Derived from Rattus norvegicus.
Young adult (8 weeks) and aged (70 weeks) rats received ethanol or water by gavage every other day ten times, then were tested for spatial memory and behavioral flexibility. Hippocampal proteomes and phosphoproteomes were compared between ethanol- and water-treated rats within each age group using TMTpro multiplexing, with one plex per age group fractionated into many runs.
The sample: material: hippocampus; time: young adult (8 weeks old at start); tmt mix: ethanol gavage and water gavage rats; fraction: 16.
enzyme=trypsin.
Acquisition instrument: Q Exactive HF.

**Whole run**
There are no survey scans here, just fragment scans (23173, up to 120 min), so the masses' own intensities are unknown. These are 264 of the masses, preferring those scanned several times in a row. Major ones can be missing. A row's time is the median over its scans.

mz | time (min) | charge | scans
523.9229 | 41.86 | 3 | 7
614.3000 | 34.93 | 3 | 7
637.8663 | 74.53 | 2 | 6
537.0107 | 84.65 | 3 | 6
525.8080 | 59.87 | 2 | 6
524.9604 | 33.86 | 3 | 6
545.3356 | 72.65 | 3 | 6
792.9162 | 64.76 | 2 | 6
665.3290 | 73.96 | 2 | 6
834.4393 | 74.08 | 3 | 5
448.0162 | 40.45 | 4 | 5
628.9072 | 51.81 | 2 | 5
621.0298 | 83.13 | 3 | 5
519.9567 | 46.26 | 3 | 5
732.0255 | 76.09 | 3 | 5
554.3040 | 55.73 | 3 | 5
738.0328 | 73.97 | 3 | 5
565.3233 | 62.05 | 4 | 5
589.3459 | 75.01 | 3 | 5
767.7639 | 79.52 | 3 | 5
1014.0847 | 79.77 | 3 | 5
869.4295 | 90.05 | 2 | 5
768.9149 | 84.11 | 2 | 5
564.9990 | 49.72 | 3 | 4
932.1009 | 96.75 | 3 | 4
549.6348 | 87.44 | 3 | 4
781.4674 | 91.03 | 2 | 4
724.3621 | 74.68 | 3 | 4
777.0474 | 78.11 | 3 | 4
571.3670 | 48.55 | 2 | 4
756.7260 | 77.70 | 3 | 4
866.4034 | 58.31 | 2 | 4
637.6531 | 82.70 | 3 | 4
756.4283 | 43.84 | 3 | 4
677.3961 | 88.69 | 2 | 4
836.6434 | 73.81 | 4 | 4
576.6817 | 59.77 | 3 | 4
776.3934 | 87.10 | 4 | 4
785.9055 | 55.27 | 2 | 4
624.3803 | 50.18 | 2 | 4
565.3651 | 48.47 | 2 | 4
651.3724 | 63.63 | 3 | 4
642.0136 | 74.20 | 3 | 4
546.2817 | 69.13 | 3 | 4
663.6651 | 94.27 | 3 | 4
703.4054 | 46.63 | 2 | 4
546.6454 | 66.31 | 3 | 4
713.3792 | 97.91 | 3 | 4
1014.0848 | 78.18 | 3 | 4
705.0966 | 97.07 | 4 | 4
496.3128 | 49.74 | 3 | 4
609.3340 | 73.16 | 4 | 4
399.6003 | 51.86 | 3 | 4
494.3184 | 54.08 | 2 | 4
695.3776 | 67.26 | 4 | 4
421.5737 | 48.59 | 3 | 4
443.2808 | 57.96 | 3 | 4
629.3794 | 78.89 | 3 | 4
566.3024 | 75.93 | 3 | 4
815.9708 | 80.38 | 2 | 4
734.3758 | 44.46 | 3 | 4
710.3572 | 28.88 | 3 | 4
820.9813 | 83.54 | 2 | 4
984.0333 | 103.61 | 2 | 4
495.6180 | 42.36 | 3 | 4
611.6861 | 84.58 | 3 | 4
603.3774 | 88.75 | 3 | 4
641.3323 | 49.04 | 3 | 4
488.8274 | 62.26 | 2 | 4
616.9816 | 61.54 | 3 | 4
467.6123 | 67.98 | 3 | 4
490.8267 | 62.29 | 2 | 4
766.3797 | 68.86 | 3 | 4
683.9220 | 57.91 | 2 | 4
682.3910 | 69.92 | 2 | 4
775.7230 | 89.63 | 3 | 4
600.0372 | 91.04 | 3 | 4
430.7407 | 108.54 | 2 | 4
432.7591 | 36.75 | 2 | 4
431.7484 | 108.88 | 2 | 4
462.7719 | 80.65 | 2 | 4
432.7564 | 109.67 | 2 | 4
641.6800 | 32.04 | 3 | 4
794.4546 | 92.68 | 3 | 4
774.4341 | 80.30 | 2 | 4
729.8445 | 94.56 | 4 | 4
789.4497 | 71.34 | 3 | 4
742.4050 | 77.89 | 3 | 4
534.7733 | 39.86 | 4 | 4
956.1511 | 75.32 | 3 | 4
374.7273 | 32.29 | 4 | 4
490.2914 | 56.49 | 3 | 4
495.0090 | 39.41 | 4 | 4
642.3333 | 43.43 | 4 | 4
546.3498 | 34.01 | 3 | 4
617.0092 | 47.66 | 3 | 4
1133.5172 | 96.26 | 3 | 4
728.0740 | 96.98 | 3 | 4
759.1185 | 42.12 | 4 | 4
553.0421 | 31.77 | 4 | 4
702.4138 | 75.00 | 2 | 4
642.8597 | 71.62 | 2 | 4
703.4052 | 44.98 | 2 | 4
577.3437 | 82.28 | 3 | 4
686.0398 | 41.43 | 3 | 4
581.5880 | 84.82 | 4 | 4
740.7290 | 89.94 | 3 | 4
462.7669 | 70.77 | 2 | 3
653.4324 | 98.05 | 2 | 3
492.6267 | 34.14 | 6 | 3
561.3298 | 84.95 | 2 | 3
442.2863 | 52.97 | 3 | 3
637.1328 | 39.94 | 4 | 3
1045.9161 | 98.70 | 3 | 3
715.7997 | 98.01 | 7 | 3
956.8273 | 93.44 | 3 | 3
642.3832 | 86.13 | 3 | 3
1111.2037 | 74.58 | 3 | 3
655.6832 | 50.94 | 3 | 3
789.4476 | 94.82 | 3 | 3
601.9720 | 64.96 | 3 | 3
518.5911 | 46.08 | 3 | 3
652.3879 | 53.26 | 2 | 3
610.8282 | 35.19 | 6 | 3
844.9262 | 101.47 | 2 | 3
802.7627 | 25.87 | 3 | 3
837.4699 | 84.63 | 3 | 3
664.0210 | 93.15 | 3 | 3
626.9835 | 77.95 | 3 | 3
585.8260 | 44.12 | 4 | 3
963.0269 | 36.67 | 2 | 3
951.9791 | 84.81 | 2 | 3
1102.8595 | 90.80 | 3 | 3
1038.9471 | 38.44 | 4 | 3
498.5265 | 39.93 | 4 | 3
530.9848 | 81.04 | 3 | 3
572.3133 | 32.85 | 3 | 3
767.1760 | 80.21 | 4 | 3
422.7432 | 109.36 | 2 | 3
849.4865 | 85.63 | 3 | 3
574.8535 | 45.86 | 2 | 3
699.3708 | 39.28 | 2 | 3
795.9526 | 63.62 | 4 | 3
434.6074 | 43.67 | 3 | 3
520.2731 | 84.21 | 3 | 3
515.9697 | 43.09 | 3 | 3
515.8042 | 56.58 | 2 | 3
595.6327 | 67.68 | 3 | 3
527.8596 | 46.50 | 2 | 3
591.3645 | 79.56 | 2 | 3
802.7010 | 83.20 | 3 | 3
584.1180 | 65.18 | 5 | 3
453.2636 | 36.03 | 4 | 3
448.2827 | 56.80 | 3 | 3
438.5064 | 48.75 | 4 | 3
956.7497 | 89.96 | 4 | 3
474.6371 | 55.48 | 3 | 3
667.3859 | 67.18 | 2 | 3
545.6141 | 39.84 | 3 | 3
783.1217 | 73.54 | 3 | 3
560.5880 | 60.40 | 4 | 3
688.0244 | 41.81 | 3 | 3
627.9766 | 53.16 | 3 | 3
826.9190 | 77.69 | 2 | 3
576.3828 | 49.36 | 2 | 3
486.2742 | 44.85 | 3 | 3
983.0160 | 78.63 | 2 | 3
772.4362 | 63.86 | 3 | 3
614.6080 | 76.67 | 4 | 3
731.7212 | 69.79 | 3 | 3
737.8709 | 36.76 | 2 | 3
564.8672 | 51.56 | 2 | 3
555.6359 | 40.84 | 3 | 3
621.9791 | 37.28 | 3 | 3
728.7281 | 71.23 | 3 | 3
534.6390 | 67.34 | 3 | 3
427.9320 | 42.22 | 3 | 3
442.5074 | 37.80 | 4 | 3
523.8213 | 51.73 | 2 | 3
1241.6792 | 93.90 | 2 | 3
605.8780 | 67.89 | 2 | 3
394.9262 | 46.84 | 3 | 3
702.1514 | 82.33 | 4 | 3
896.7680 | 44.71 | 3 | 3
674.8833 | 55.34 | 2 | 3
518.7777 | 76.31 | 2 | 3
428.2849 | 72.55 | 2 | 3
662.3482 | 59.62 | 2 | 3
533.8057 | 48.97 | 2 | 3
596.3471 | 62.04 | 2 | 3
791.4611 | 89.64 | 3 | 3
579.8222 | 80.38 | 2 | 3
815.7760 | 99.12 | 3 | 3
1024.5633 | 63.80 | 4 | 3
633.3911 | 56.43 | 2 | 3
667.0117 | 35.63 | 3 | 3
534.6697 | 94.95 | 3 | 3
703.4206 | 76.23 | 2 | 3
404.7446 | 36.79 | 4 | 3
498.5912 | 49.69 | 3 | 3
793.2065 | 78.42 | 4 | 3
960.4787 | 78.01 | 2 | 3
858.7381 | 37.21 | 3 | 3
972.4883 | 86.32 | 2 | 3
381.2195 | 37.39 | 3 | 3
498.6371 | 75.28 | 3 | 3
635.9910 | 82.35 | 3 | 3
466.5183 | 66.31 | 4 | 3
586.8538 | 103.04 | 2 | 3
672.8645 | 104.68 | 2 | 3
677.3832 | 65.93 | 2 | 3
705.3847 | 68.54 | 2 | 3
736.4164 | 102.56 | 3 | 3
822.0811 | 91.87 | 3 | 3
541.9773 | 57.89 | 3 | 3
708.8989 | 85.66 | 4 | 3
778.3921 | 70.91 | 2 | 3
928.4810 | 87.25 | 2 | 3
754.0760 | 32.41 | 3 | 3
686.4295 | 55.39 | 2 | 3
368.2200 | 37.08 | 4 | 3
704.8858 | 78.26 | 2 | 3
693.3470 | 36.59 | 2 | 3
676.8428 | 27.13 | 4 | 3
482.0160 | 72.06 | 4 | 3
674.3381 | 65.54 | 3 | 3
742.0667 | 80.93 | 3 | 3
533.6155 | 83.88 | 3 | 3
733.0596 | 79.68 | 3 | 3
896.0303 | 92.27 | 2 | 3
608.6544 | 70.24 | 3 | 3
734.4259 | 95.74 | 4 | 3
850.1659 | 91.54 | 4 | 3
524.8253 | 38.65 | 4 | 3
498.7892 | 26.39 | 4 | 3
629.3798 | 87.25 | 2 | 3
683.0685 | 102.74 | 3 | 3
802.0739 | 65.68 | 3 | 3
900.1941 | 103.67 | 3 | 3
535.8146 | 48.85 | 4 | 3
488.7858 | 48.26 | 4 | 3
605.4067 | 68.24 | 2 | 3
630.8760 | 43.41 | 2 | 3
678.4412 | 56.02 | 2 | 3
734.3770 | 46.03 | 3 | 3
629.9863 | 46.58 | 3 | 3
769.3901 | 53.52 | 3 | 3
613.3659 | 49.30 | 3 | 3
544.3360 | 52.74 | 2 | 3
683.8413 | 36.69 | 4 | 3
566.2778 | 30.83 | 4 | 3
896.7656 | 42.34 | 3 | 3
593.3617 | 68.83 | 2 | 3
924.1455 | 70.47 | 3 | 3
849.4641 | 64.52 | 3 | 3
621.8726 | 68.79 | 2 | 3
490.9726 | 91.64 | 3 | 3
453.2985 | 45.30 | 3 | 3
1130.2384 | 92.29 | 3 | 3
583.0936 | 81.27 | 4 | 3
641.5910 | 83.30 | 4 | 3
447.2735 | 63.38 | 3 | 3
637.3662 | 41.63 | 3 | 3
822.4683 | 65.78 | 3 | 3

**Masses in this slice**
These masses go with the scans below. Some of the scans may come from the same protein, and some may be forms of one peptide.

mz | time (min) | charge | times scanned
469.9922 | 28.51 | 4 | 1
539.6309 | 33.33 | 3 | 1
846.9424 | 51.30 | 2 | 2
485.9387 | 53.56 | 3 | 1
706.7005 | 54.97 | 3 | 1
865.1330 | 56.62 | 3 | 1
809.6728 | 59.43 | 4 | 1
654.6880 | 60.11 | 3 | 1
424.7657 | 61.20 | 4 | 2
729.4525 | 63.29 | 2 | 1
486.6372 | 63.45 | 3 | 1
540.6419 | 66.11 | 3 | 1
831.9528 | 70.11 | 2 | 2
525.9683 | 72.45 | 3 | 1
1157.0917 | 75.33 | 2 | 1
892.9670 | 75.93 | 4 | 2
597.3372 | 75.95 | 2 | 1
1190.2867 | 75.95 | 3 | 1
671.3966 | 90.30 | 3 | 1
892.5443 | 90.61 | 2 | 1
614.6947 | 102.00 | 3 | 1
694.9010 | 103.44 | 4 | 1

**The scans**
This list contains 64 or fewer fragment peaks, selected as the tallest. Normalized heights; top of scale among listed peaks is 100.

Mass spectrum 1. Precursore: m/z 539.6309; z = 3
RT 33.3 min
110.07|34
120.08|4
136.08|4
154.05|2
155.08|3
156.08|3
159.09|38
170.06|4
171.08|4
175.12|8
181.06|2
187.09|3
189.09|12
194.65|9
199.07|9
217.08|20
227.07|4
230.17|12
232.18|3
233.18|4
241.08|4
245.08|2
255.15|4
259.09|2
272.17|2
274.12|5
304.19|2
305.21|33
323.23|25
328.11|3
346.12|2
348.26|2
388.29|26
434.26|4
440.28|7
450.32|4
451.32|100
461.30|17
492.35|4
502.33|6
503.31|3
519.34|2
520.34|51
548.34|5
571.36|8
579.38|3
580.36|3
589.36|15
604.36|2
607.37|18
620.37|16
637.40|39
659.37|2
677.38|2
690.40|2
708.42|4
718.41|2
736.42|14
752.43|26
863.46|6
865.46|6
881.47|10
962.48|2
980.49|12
Fragment annotation: nothing assigned
ID: not identified

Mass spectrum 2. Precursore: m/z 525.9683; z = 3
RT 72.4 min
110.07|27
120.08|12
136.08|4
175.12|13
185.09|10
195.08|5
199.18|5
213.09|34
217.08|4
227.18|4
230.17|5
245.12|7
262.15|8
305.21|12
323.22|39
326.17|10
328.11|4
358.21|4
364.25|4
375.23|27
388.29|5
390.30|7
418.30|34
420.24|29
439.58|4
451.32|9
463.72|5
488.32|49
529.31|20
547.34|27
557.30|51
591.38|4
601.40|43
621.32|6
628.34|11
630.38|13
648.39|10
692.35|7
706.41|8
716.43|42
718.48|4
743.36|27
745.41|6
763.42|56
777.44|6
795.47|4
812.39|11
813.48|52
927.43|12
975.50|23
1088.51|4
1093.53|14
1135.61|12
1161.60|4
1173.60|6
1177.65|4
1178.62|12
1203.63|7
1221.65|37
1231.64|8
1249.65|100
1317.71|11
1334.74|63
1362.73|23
Fragment annotation:
ion	m/z
y1	175.12
y2	262.15
y3	375.23
y4	488.32
y5	601.40
y6	716.43
y7	813.48
b1	418.30
b2	547.34
b3	648.39
b4	763.42
b6	975.50
y2-NH3	245.12
y3-NH3	358.21
y7-H2O	795.47
b3-H2O	630.38
b4-H2O	745.41
a1	390.30
int PDI	326.17
int DPD	328.11
intact tag	305.21
ID: [+304.2071]-LETDPDIIISR
Reliability: very high
Alternatives: none found

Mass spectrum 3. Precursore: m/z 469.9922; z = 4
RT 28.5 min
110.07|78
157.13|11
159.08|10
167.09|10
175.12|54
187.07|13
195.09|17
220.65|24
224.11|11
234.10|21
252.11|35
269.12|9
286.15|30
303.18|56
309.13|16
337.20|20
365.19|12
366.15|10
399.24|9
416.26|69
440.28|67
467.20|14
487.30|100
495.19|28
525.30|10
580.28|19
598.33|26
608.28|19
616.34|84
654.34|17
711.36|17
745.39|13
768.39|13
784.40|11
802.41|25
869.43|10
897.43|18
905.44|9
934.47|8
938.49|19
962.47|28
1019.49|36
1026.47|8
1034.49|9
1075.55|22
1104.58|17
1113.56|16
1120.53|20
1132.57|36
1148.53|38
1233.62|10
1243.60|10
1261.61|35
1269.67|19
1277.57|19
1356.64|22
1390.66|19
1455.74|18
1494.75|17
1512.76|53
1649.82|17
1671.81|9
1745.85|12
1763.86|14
Fragment annotation:
ion	m/z
y1	175.12
y2	303.18
y3	416.26
y4	487.30
y5	616.34
y6	745.39
y7	802.41
b8	1075.55
b9	1132.57
b10	1261.61
b11	1390.66
y2-NH3	286.15
y3-NH3	399.24
y5-H2O	598.33
y7-H2O	784.40
b10-H2O	1243.60
a9	1104.58
a10	1233.62
int GE-CO	159.08
int GH-CO	167.09
int GE	187.07
int GH	195.09
int GGH	252.11
int GGHG	309.13
imm H	110.07
ID: [+304.2071]-IGGHGGEYGEEALQR
Reliability: very high
Alternatives: none found

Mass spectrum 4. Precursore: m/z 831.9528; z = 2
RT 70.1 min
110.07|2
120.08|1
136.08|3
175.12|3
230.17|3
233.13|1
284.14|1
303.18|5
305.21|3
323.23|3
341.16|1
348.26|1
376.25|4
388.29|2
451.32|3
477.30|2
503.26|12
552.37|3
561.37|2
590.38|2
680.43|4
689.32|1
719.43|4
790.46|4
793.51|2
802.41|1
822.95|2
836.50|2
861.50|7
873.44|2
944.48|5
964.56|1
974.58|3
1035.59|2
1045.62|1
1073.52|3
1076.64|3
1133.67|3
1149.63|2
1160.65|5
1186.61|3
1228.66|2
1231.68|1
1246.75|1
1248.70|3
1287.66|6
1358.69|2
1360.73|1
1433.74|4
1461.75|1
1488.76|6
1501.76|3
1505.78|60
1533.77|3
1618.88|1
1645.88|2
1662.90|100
Fragment annotation:
ion	m/z
y1	175.12
y2	303.18
y4	503.26
y6	689.32
y7	802.41
y8	873.44
y9	944.48
y10	1073.52
y11	1186.61
y12	1287.66
b1	376.25
b2	477.30
b3	590.38
b4	719.43
b5	790.46
b6	861.50
b7	974.58
b8	1045.62
b9	1160.65
b10	1231.68
b11	1360.73
a1	348.26
prec-H2O²⁺	822.95
prec	1662.90
intact tag	305.21
ID: [+304.2071]-ATLEAAIADAEQR
Reliability: very high
Alternatives: none found

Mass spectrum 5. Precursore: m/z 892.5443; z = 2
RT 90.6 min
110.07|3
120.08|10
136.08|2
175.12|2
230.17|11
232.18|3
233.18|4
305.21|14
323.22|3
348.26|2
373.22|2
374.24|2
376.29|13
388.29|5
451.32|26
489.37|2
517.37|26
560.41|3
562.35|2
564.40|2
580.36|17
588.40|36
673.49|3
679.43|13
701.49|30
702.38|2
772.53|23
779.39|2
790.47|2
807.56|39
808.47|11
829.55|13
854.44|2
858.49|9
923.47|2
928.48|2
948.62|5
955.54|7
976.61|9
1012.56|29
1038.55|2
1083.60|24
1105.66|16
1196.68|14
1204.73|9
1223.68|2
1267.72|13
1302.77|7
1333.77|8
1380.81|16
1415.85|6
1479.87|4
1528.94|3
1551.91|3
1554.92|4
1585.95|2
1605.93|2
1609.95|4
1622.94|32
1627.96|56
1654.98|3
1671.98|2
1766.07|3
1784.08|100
Fragment annotation:
ion	m/z
y1	451.32
y2	580.36
y3	679.43
y4	808.47
y5	955.54
y6	1012.56
y7	1083.60
y8	1196.68
y9	1267.72
y10	1380.81
b2	517.37
b3	588.40
b4	701.49
b5	772.53
b6	829.55
b7	976.61
b8	1105.66
b9	1204.73
b10	1333.77
y2-H2O	562.35
y4-H2O	790.47
a1	376.29
a2	489.37
a3	560.41
a4	673.49
a7	948.62
prec	1784.08
imm F	120.08
intact tag	305.21
ID: [+304.2071]-VLALAGFEVEK[+304.2071]
Reliability: very high
Alternatives: none found

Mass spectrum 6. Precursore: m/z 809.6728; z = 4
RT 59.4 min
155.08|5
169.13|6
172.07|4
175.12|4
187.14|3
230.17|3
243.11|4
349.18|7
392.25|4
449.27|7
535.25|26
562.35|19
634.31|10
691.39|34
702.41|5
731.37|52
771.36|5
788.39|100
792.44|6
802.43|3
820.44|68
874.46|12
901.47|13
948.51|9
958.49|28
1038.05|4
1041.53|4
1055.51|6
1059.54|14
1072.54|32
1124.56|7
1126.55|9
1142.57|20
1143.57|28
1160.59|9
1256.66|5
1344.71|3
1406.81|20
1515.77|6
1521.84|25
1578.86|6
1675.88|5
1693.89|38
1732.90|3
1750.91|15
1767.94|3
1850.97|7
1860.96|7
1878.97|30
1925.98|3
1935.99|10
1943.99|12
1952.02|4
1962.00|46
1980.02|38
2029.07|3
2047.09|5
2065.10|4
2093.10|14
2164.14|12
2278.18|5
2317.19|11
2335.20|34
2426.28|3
Fragment annotation:
ion	m/z
y1	175.12
y3	349.18
y5	535.25
y6	634.31
y7	731.37
y8	788.39
y9	901.47
y10	958.49
y11	1072.54
y12	1143.57
y13	1256.66
b1	392.25
b2	449.27
b3	562.35
b4	691.39
b5	820.44
b8	1406.81
b9	1521.84
b10	1578.86
b11	1693.89
b12	1750.91
b13	1878.97
b14	1980.02
b15	2093.10
b16	2164.14
b17	2278.18
b18	2335.20
y8-NH3	771.36
y11-NH3	1055.51
y12-NH3	1126.55
b5-H2O	802.43
b11-H2O	1675.88
b12-H2O	1732.90
b13-H2O	1860.96
b14-H2O	1962.00
b15-H2O²⁺	1038.05
b18-H2O	2317.19
a5	792.44
a13	1850.97
a14	1952.02
a15	2065.10
int PG	155.08
int NG	172.07
int ANG	243.11
int PGK[+304.2071]D	702.41
int PGK[+304.2071]DGD	874.46
ID: [+304.2071]-SGLEEPGK[+304.2071]DGDGQTLANGLGPVGESSR
Reliability: very high
Alternatives: none found

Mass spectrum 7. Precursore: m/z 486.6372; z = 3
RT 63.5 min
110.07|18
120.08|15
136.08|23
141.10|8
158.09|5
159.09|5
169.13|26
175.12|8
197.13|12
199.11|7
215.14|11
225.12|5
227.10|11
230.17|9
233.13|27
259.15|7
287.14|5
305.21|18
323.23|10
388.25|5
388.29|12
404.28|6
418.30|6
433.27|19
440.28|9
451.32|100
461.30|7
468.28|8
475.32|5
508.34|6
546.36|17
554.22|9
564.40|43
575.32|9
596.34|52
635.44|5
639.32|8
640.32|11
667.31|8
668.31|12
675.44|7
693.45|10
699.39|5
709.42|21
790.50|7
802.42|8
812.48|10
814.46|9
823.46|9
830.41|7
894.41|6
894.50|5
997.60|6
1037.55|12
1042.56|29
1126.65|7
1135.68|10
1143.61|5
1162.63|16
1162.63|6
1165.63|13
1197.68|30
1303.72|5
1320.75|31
Fragment annotation:
ion	m/z
y1	451.32
y2	564.40
y3	635.44
b1	433.27
b2	596.34
b3	709.42
b4	823.46
b5	894.50
imm Y	136.08
intact tag	305.21
ID: [+304.2071]-QYINAIK[+304.2071]
Reliability: moderate
Alternatives: [+304.2071]-GAYLNALK[+304.2071] - very low
More than one peptide fits the precursor and some of the fragments.

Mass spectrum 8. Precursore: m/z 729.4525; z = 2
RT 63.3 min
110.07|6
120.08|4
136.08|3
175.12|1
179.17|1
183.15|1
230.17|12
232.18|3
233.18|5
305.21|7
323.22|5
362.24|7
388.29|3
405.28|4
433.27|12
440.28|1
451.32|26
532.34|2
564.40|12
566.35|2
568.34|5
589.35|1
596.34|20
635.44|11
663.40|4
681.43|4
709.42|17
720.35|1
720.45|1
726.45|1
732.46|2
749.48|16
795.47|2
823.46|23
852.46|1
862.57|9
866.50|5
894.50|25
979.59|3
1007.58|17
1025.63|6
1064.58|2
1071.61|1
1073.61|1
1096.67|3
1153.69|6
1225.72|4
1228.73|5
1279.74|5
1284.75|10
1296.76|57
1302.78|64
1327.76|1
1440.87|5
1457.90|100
Fragment annotation:
ion	m/z
y1	451.32
y2	564.40
y3	635.44
y4	749.48
y5	862.57
y6	1025.63
y7	1096.67
b1	362.24
b2	433.27
b3	596.34
b4	709.42
b5	823.46
b6	894.50
b7	1007.58
y4-NH3	732.46
a2	405.28
a3	568.34
a4	681.43
a5	795.47
a6	866.50
a7	979.59
prec-H2O²⁺	720.45
prec	1457.90
imm Y	136.08
intact tag	305.21
ID: [+304.2071]-GAYLNALK[+304.2071]
Reliability: very high
Alternatives: none found

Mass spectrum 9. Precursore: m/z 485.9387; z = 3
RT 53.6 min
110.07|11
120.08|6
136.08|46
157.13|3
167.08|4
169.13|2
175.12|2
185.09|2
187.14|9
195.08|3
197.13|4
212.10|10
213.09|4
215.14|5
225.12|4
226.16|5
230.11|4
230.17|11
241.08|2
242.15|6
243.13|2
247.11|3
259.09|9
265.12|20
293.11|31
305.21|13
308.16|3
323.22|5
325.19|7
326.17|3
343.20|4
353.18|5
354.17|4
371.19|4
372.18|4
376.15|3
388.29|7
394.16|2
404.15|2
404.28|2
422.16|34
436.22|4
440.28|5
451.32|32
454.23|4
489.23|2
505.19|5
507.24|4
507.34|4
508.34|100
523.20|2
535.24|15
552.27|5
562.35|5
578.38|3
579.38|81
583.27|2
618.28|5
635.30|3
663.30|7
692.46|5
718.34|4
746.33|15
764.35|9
Fragment annotation:
ion	m/z
y1	451.32
y1²⁺	226.16
y2	508.34
y3	579.38
y4	692.46
b2	293.11
b3	422.16
b4	535.24
b5	663.30
b6	764.35
y3-NH3	562.35
b3-H2O	404.15
b6-H2O	746.33
a2	265.12
a3	394.16
a4	507.24
a5	635.30
int TL-CO	187.14
int TL-H2O	197.13
int QT-H2O	212.10
int TL	215.14
int EL-H2O	225.12
int QT	230.11
int EE-H2O	241.08
int LQ	242.15
int EL	243.13
int EE	259.09
int LQT-H2O	325.19
int LQT	343.20
int ELQ-H2O	353.18
int EEL-H2O	354.17
int ELQ	371.19
int EEL	372.18
imm Y	136.08
intact tag	305.21
ID: YEELQTLAGK[+304.2071]
Reliability: very high
Alternatives: none found

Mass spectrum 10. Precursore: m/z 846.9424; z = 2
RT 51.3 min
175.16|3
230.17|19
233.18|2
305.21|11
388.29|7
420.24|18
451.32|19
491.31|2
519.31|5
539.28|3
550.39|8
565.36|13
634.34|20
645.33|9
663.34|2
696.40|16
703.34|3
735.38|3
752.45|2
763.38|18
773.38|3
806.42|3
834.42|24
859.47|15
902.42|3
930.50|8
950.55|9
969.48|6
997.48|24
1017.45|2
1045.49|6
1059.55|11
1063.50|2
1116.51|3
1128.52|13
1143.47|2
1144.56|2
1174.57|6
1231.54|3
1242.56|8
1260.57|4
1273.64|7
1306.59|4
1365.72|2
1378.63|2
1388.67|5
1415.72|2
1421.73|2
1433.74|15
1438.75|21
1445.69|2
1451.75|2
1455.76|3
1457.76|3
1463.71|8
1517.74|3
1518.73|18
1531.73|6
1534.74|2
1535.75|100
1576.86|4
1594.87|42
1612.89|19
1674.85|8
Fragment annotation:
ion	m/z
y1	451.32
y2	565.36
y3	696.40
y4	859.47
y5	930.50
y6	1059.55
y7	1174.57
y8	1273.64
b1	420.24
b2	519.31
b3	634.34
b4	763.38
b5	834.42
b6	997.48
b7	1128.52
b8	1242.56
a2	491.31
a4	735.38
a5	806.42
a6	969.48
intact tag	305.21
ID: [+304.2071]-DVDEAYMNK[+304.2071]
Reliability: very high
Alternatives: none found

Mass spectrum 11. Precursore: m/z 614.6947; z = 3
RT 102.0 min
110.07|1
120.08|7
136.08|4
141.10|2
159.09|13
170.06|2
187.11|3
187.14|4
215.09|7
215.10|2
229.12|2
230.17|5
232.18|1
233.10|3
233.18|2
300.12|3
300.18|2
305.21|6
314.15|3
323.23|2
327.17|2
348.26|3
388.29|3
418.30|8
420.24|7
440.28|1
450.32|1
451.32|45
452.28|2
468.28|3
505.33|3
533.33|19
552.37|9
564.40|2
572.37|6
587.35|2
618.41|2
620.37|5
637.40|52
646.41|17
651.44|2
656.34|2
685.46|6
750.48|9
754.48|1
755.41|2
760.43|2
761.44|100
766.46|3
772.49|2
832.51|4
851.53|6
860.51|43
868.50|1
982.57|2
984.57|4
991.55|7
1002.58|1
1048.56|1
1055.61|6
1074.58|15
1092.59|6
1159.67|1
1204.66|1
Fragment annotation:
ion	m/z
y1	451.32
y2	637.40
y3	750.48
y4	851.53
y5	982.57
b1	420.24
b2	533.33
b3	646.41
b4	761.44
b5	860.51
b6	991.55
b7	1092.59
y2-NH3	620.37
b7-H2O	1074.58
a2	505.33
a3	618.41
a5	832.51
int DV-CO	187.11
int MT-H2O	215.09
int DV	215.10
int ID	229.12
int MT	233.10
imm W	159.09
intact tag	305.21
ID: [+304.2071]-DLIDVMTLWK[+304.2071]
Reliability: very high
Alternatives: none found
Further peaks fit a co-eluting peptide: [+304.2071]-LPGISETAMIFAGVDVTK[+304.2071], charge 4, m/z 615.10; its peaks: y2 552.37, b3 572.37, y3 651.44, b4 685.46, y4 766.46, b5 772.49, b7 1002.58, b9 1204.66

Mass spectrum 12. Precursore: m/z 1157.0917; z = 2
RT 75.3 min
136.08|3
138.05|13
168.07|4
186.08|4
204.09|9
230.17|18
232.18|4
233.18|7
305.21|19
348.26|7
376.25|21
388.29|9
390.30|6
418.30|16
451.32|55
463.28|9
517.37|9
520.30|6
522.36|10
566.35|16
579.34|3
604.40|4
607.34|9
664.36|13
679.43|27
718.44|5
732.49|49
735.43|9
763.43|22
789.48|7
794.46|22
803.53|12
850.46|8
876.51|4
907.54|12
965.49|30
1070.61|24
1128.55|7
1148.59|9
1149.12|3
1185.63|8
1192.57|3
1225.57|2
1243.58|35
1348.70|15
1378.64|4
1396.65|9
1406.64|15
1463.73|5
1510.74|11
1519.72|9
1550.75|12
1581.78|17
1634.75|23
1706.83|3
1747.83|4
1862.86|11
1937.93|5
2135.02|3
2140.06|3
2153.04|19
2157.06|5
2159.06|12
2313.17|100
Fragment annotation:
ion	m/z
y1	451.32
y2	566.35
y3	679.43
y4	794.46
y5	907.54
y6	1070.61
y7	1185.63
y8	1348.70
y9	1463.73
y10	1550.75
y12	1706.83
y15	1937.93
b1	376.25
b2	463.28
b3	520.30
b4	607.34
b5	664.36
b6	763.43
b7	850.46
b8	965.49
b9	1128.55
b10	1243.58
b11	1406.64
b12	1519.72
b13	1634.75
b14	1747.83
b15	1862.86
b10-H2O	1225.57
a1	348.26
a4	579.34
a6	735.43
a11	1378.64
prec-NH3²⁺	1148.59
prec	2313.17
imm Y	136.08
intact tag	305.21
ID: [+304.2071]-ASGSGVSDYDYLDLDK[+304.2071]
Reliability: very high
Alternatives: none found

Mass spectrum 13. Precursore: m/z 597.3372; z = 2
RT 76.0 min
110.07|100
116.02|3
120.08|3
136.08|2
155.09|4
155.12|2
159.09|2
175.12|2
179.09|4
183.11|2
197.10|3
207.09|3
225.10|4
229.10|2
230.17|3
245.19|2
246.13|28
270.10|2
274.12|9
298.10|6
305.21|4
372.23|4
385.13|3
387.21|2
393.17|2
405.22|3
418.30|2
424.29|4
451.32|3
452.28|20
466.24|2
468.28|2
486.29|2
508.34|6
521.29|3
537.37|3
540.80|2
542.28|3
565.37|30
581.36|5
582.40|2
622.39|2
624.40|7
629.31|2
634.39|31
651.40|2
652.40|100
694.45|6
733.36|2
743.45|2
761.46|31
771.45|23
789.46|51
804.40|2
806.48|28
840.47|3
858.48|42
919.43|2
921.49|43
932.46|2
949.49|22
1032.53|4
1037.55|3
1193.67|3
Fragment annotation:
ion	m/z
y2	245.19
y3	405.22
y4	542.28
y5	629.31
b1	452.28
b2	565.37
b3	652.40
b4	789.46
b5	949.49
y3-H2O	387.21
b3-H2O	634.39
b4-H2O	771.45
b5-H2O²⁺	466.24
a1	424.29
a2	537.37
a3	624.40
a4	761.46
a5	921.49
prec	1193.67
int SH-CO	197.10
int SH-H2O	207.09
int SH	225.10
int C[+57.0215]L-CO	246.13
int HC[+57.0215]-CO	270.10
int C[+57.0215]L	274.12
int HC[+57.0215]	298.10
int SHC[+57.0215]	385.13
imm H	110.07
imm F	120.08
intact tag	305.21
ID: [+304.2071]-FLSHC[+57.0215]LL
Reliability: high
Alternatives: none found

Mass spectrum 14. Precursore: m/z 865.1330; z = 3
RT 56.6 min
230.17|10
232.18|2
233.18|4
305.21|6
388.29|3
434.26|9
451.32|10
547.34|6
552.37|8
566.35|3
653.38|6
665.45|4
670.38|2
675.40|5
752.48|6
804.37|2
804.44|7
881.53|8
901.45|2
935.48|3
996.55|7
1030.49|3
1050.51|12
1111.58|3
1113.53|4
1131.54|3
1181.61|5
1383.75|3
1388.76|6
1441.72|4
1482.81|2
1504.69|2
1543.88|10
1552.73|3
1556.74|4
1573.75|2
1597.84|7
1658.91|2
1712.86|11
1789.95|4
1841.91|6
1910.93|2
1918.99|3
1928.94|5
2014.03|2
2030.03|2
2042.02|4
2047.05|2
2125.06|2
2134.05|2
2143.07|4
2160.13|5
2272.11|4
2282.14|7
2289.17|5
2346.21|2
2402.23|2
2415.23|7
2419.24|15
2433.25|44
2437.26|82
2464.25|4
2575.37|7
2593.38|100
Fragment annotation:
ion	m/z
y1	451.32
y2	552.37
y3	665.45
y4	752.48
y5	881.53
y6	996.55
y7	1111.58
y8	1543.88
y9	1658.91
y10	1789.95
y11	1918.99
y12	2047.05
y13	2160.13
b1	434.26
b2	547.34
b3	675.40
b4	804.44
b5	935.48
b6	1050.51
b7	1482.81
b8	1597.84
b9	1712.86
b10	1841.91
b11	1928.94
b12	2042.02
b13	2143.07
y12-NH3	2030.03
b11-H2O	1910.93
b13-H2O	2125.06
a12	2014.03
prec	2593.38
intact tag	305.21
ID: [+304.2071]-ELQEMDK[+304.2071]DDESLTK[+304.2071]
Reliability: very high
Alternatives: none found

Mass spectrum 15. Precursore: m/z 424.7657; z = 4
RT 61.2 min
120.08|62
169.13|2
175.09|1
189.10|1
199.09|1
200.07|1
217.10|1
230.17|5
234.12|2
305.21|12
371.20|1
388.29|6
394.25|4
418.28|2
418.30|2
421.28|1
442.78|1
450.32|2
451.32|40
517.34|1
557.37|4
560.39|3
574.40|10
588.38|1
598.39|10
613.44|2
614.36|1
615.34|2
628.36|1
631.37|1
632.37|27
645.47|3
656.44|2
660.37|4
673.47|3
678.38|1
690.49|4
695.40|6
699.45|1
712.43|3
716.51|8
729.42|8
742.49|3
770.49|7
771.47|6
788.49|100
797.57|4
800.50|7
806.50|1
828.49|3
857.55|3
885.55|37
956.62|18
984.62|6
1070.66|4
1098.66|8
Fragment annotation:
ion	m/z
y1	451.32
y2	598.39
y3	712.43
b1	418.30
b2	574.40
b3	673.47
b4	788.49
b5	885.55
b6	984.62
b7	1098.66
y3-NH3	695.40
y8-NH3²⁺	631.37
b2-NH3	557.37
b3-NH3	656.44
b4-H2O	770.49
b4-NH3	771.47
b8-H2O²⁺	614.36
a3	645.47
a5	857.55
a6	956.62
a7	1070.66
int RVD	371.20
imm F	120.08
intact tag	305.21
ID: [+304.2071]-LRVDPVNFK[+304.2071]
Reliability: very high
Alternatives: none found

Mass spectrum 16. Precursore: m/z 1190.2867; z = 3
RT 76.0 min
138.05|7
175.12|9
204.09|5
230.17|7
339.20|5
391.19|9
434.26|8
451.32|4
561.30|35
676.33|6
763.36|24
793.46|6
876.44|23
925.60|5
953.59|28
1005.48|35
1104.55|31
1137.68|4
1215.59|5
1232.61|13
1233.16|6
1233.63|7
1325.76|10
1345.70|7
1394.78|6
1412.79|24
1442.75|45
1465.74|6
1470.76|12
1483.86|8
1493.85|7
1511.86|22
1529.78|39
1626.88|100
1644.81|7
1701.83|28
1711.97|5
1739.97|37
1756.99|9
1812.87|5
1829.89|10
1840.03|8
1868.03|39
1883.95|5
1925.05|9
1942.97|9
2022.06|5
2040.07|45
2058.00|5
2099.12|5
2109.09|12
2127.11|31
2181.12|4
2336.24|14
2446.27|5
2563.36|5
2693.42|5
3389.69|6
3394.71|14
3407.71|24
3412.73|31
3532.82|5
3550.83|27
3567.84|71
Fragment annotation:
ion	m/z
y1	175.12
y3	391.19
y5	561.30
y6	676.33
y7	763.36
y8	876.44
y9	1005.48
y10	1104.55
y11	1232.61
y12	1345.70
y13	1442.75
y14	1529.78
y15	1644.81
y16	1701.83
y17	1829.89
y18	1942.97
y19	2058.00
b1	434.26
b3	953.59
b5	1137.68
b7	1325.76
b8	1412.79
b9	1511.86
b10	1626.88
b11	1739.97
b12	1868.03
b13	1925.05
b14	2040.07
b15	2127.11
b18²⁺	1233.16
b20	2693.42
y11-NH3	1215.59
y17-NH3	1812.87
b8-H2O	1394.78
b9-H2O	1493.85
b14-H2O	2022.06
b15-H2O	2109.09
a3	925.60
a9	1483.86
a11	1711.97
a12	1840.03
a15	2099.12
int PLQ	339.20
ID: [+304.2071]-ESK[+304.2071]PSSTSVDLQGDSPLQVEISDAVSER
Reliability: very high
Alternatives: none found

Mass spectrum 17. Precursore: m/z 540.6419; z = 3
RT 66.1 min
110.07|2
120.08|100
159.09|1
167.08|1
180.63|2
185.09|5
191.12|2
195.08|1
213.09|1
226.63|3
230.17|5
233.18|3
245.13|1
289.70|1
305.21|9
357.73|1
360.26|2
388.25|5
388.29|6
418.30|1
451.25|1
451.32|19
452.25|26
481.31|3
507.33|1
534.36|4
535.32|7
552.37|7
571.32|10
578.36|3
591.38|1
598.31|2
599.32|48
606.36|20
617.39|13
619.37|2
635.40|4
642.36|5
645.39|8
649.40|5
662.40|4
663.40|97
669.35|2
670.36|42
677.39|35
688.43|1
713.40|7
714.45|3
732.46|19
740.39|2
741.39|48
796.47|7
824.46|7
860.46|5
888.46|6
Fragment annotation:
ion	m/z
y1	451.32
y2	552.37
y3	635.40
y4	732.46
b1	452.25
b2	599.32
b3	670.36
b4	741.39
b5	888.46
y2-H2O	534.36
y3-H2O	617.39
y4-H2O	714.45
y4-H2O²⁺	357.73
b2-CH4SO	535.32
b3-CH4SO	606.36
b4-CH4SO	677.39
b5-CH4SO	824.46
a2	571.32
a3	642.36
a4	713.40
a5	860.46
int T[-18.0106]T-H2O	167.08
int T[-18.0106]T	185.09
int FP	245.13
imm F	120.08
intact tag	305.21
ID: [+304.2071]-M[+15.9949]FAAFPT[-18.0106]TK[+304.2071]
Reliability: moderate
Alternatives: [+304.2071]-M[+15.9949]FAAFPTT[-18.0106]K[+304.2071] - very low
The doubt is over which residue is modified.

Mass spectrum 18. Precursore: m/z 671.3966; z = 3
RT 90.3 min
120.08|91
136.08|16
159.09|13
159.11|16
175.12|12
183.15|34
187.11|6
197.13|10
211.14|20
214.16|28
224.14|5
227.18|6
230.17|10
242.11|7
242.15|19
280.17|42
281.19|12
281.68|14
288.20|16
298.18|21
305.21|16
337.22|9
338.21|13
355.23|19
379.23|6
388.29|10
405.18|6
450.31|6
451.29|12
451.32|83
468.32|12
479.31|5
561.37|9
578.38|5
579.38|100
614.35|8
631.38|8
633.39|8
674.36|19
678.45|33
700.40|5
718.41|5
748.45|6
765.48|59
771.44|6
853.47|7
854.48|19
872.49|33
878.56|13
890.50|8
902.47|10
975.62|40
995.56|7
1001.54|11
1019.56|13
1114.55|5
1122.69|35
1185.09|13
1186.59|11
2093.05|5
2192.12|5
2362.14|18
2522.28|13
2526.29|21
Fragment annotation:
ion	m/z
y1	451.32
y2	579.38
y3	678.45
y4	765.48
y5	878.56
y6	975.62
y7	1122.69
b2	242.15
b3	355.23
b4	468.32
b5	631.38
b6	718.41
b8	890.50
y2-H2O	561.37
y2-NH3²⁺	281.68
y4-NH3	748.45
y6-H2O²⁺	479.31
b2-H2O	224.14
b3-H2O	337.22
b3-NH3	338.21
b4-H2O	450.31
b4-NH3	451.29
b5-NH3	614.35
b6-H2O	700.40
b7-H2O	771.44
b8-H2O	872.49
b9-H2O	1019.56
a2	214.16
int SV-CO	159.11
int PL-CO	183.15
int SV	187.11
int PL	211.14
int IL	227.18
int PLS-H2O	280.17
int PLS	298.18
imm F	120.08
imm Y	136.08
intact tag	305.21
ID: QILLYSATFPLSVQK[+304.2071]
Reliability: very high
Alternatives: none found

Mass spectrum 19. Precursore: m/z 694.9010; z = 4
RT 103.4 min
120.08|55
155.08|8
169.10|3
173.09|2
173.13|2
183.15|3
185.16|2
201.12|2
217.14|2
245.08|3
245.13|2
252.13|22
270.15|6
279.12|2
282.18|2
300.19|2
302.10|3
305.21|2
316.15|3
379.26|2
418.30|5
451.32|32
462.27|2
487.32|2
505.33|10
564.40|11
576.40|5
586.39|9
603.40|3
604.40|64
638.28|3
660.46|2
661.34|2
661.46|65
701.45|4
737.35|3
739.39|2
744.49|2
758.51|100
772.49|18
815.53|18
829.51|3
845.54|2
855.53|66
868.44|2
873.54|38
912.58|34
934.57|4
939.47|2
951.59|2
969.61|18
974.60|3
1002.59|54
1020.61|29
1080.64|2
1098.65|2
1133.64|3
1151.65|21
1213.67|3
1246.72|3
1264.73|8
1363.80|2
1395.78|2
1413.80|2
Fragment annotation:
ion	m/z
y1	451.32
y2	564.40
y3	661.46
y4	758.51
y5	815.53
y6	912.58
y7	969.61
y8	1098.65
y9	1213.67
y11	1413.80
b1	418.30
b2	505.33
b3	604.40
b4	701.45
b5	772.49
b6	873.54
b7	1020.61
b8	1151.65
b9	1264.73
b10	1363.80
y8-H2O	1080.64
y11-H2O	1395.78
b2-H2O	487.32
b3-H2O	586.39
b6-H2O	855.53
b7-H2O	1002.59
b8-H2O	1133.64
b9-H2O	1246.72
a3	576.40
a5	744.49
a6	845.54
int GP	155.08
int PA	169.10
int AT	173.09
int SL-CO	173.13
int SL	201.12
int ML-CO	217.14
int DE	245.08
int ML	245.13
int PGP	252.13
int PAT	270.15
int FM	279.12
int LVS-H2O	282.18
int LVS	300.19
int DEG	302.10
int SLD	316.15
int PGPPI	462.27
int PATFML	661.34
imm F	120.08
intact tag	305.21
ID: [+304.2071]-LSVPATFMLVSLDEGPGPPIK[+304.2071]
Reliability: very high
Alternatives: none found

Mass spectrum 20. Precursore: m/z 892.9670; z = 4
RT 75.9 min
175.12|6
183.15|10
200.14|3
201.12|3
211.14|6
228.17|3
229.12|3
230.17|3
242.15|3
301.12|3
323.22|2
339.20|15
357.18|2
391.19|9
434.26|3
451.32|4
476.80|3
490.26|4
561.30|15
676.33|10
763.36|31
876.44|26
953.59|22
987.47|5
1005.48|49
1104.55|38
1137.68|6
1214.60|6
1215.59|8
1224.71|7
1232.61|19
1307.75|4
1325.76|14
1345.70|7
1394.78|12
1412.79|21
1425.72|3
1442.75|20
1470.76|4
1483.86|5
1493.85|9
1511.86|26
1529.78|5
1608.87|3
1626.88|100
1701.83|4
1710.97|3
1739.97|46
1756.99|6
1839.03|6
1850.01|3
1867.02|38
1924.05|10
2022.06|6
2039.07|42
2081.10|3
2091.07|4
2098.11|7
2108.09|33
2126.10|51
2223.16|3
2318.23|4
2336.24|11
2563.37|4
The same neutral mass as scan 16, in a different charge state and at about the same time. The peaks in common include that scan's y8, y9, y10, y11, y12, y13, y14 and y16.
Fragment annotation:
ion	m/z
y1	175.12
y3	391.19
y4	490.26
y5	561.30
y6	676.33
y7	763.36
y8	876.44
y9	1005.48
y10	1104.55
y11	1232.61
y12	1345.70
y13	1442.75
y14	1529.78
y16	1701.83
b1	434.26
b3	953.59
b5	1137.68
b6	1224.71
b7	1325.76
b8	1412.79
b9	1511.86
b10	1626.88
b11	1739.97
y9-H2O	987.47
y11-H2O	1214.60
y11-NH3	1215.59
y13-NH3	1425.72
b7-H2O	1307.75
b8-H2O	1394.78
b9-H2O	1493.85
b10-H2O	1608.87
b12-H2O	1850.01
b14-H2O	2022.06
a9	1483.86
int PL-CO	183.15
int IS	201.12
int PL	211.14
int DL	229.12
int LQ	242.15
int PLQ	339.20
int DLQ	357.18
ID: [+304.2071]-ESK[+304.2071]PSSTSVDLQGDSPLQVEISDAVSER
Reliability: very high
Alternatives: none found

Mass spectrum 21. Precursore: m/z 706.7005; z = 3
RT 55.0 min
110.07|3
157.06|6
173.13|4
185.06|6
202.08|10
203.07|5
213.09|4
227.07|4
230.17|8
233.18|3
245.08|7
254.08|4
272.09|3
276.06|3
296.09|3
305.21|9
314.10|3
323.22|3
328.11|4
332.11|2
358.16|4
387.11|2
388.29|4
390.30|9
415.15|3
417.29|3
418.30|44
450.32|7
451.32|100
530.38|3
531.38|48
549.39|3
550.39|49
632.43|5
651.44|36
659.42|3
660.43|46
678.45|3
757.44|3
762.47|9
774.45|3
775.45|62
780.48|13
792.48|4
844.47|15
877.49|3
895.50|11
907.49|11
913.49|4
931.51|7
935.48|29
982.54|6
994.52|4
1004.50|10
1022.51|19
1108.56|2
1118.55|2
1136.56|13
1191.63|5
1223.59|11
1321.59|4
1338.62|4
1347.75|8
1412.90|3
Fragment annotation:
ion	m/z
y1	451.32
y2	550.39
y3	651.44
y4	780.48
y5	895.50
y6	982.54
b1	418.30
b2	531.38
b3	660.43
b4	775.45
b5	935.48
b6	1022.51
b7	1136.56
b8	1223.59
b9	1338.62
y4-H2O	762.47
y5-H2O	877.49
b4-H2O	757.44
b6-H2O	1004.50
b7-H2O	1118.55
b9-NH3	1321.59
a1	390.30
a3	632.43
a5	907.49
a6	994.52
a7	1108.56
int SD-H2O	185.06
int SN	202.08
int SD	203.07
int ED-H2O	227.07
int ED	245.08
int DC[+57.0215]	276.06
int SDE-H2O	314.10
int SDE	332.11
int IED	358.16
intact tag	305.21
ID: [+304.2071]-IIEDC[+57.0215]SNSDETVK[+304.2071]
Reliability: very high
Alternatives: none found

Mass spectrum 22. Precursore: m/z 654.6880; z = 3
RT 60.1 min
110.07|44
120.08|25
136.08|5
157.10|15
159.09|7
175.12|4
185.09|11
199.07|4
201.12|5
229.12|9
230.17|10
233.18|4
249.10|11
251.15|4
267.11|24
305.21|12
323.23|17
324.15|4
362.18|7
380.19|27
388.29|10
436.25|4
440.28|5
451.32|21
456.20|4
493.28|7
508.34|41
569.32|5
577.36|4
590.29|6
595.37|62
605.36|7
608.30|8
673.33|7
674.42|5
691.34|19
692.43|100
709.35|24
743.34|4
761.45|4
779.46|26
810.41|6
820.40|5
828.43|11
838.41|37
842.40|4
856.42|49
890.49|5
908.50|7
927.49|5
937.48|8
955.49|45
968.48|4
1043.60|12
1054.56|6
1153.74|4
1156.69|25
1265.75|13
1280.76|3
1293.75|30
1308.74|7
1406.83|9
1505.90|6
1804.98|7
Fragment annotation:
ion	m/z
y1	451.32
y2	508.34
y3	595.37
y4	692.43
y5	779.46
y6	908.50
b2	267.11
b3	380.19
b4	493.28
b5	608.30
b6	709.35
b7	856.42
b8	955.49
b9	1054.56
y3-H2O	577.36
y4-H2O	674.42
y5-H2O	761.45
y6-H2O	890.49
b2-H2O	249.10
b3-H2O	362.18
b5-H2O	590.29
b6-H2O	691.34
b7-H2O	838.41
b8-H2O	937.48
a7	828.43
a8	927.49
int SP-CO	157.10
int SP	185.09
int ID-CO	201.12
int ID	229.12
int HI	251.15
imm H	110.07
imm F	120.08
intact tag	305.21
ID: EHIIDTFVVESPSGK[+304.2071]
Reliability: very high
Alternatives: none found

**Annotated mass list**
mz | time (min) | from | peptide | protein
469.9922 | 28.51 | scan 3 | [+304.2071]-IGGHGGEYGEEALQR | Hba1 (or a close relative)
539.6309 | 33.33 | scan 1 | no label | -
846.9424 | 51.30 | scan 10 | [+304.2071]-DVDEAYMNK[+304.2071] | Krt8 (or a close relative)
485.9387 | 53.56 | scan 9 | YEELQTLAGK[+304.2071] | Krt8 (or a close relative)
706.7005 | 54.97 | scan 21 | [+304.2071]-IIEDC[+57.0215]SNSDETVK[+304.2071] | Usp9x
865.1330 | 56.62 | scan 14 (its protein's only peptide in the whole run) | [+304.2071]-ELQEMDK[+304.2071]DDESLTK[+304.2071] | Arhgdib (rests on one peptide)
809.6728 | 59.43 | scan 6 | [+304.2071]-SGLEEPGK[+304.2071]DGDGQTLANGLGPVGESSR | Ppfia3
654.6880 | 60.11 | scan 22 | EHIIDTFVVESPSGK[+304.2071] | a variant or close relative of Nmt1
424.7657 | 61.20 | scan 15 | [+304.2071]-LRVDPVNFK[+304.2071] | Hba1 (or a close relative)
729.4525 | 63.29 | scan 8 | [+304.2071]-GAYLNALK[+304.2071] | Usp9x
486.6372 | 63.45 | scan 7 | [+304.2071]-QYINAIK[+304.2071] (uncertain) | -
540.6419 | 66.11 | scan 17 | [+304.2071]-M[+15.9949]FAAFPT[-18.0106]TK[+304.2071] (site uncertain) | Hba1 (or a close relative)
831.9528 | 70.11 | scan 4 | [+304.2071]-ATLEAAIADAEQR | Krt8 (or a close relative)
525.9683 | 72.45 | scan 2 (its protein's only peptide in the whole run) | [+304.2071]-LETDPDIIISR | Ppcs (rests on one peptide)
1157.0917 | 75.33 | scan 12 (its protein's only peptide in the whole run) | [+304.2071]-ASGSGVSDYDYLDLDK[+304.2071] | Trim9 (rests on one peptide)
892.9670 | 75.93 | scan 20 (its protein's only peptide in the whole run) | [+304.2071]-ESK[+304.2071]PSSTSVDLQGDSPLQVEISDAVSER | Snx32 (rests on one peptide)
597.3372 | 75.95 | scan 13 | [+304.2071]-FLSHC[+57.0215]LL | Hba1 (or a close relative)
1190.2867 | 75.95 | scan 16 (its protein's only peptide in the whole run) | [+304.2071]-ESK[+304.2071]PSSTSVDLQGDSPLQVEISDAVSER | Snx32 (rests on one peptide)
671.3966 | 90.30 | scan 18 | QILLYSATFPLSVQK[+304.2071] | Ddx6
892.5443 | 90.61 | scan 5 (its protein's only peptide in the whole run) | [+304.2071]-VLALAGFEVEK[+304.2071] | Lzic (rests on one peptide)
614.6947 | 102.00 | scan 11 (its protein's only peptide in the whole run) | [+304.2071]-DLIDVMTLWK[+304.2071] | Fbxo6 (rests on one peptide)
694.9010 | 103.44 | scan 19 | [+304.2071]-LSVPATFMLVSLDEGPGPPIK[+304.2071] | Usp9x

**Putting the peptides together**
- Scans 3, 13, 15 and 17: 4 peptides of Hemoglobin subunit alpha-1/2 (Hba1, P01946). These scans cover residues 18-41 and 92-107 of its 142 residues.
- Scans 4, 9 and 10: 3 peptides of Keratin, type II cytoskeletal 8 (Krt8, Q10758). These scans cover residues 199-207, 286-295 and 329-341 of its 483 residues.
- Scans 8, 19 and 21: 3 peptides of ubiquitinyl hydrolase 1 (Usp9x, A0A0G2K2C7). These scans cover residues 1151-1158, 2204-2224 and 2294-2306 of its 2559 residues.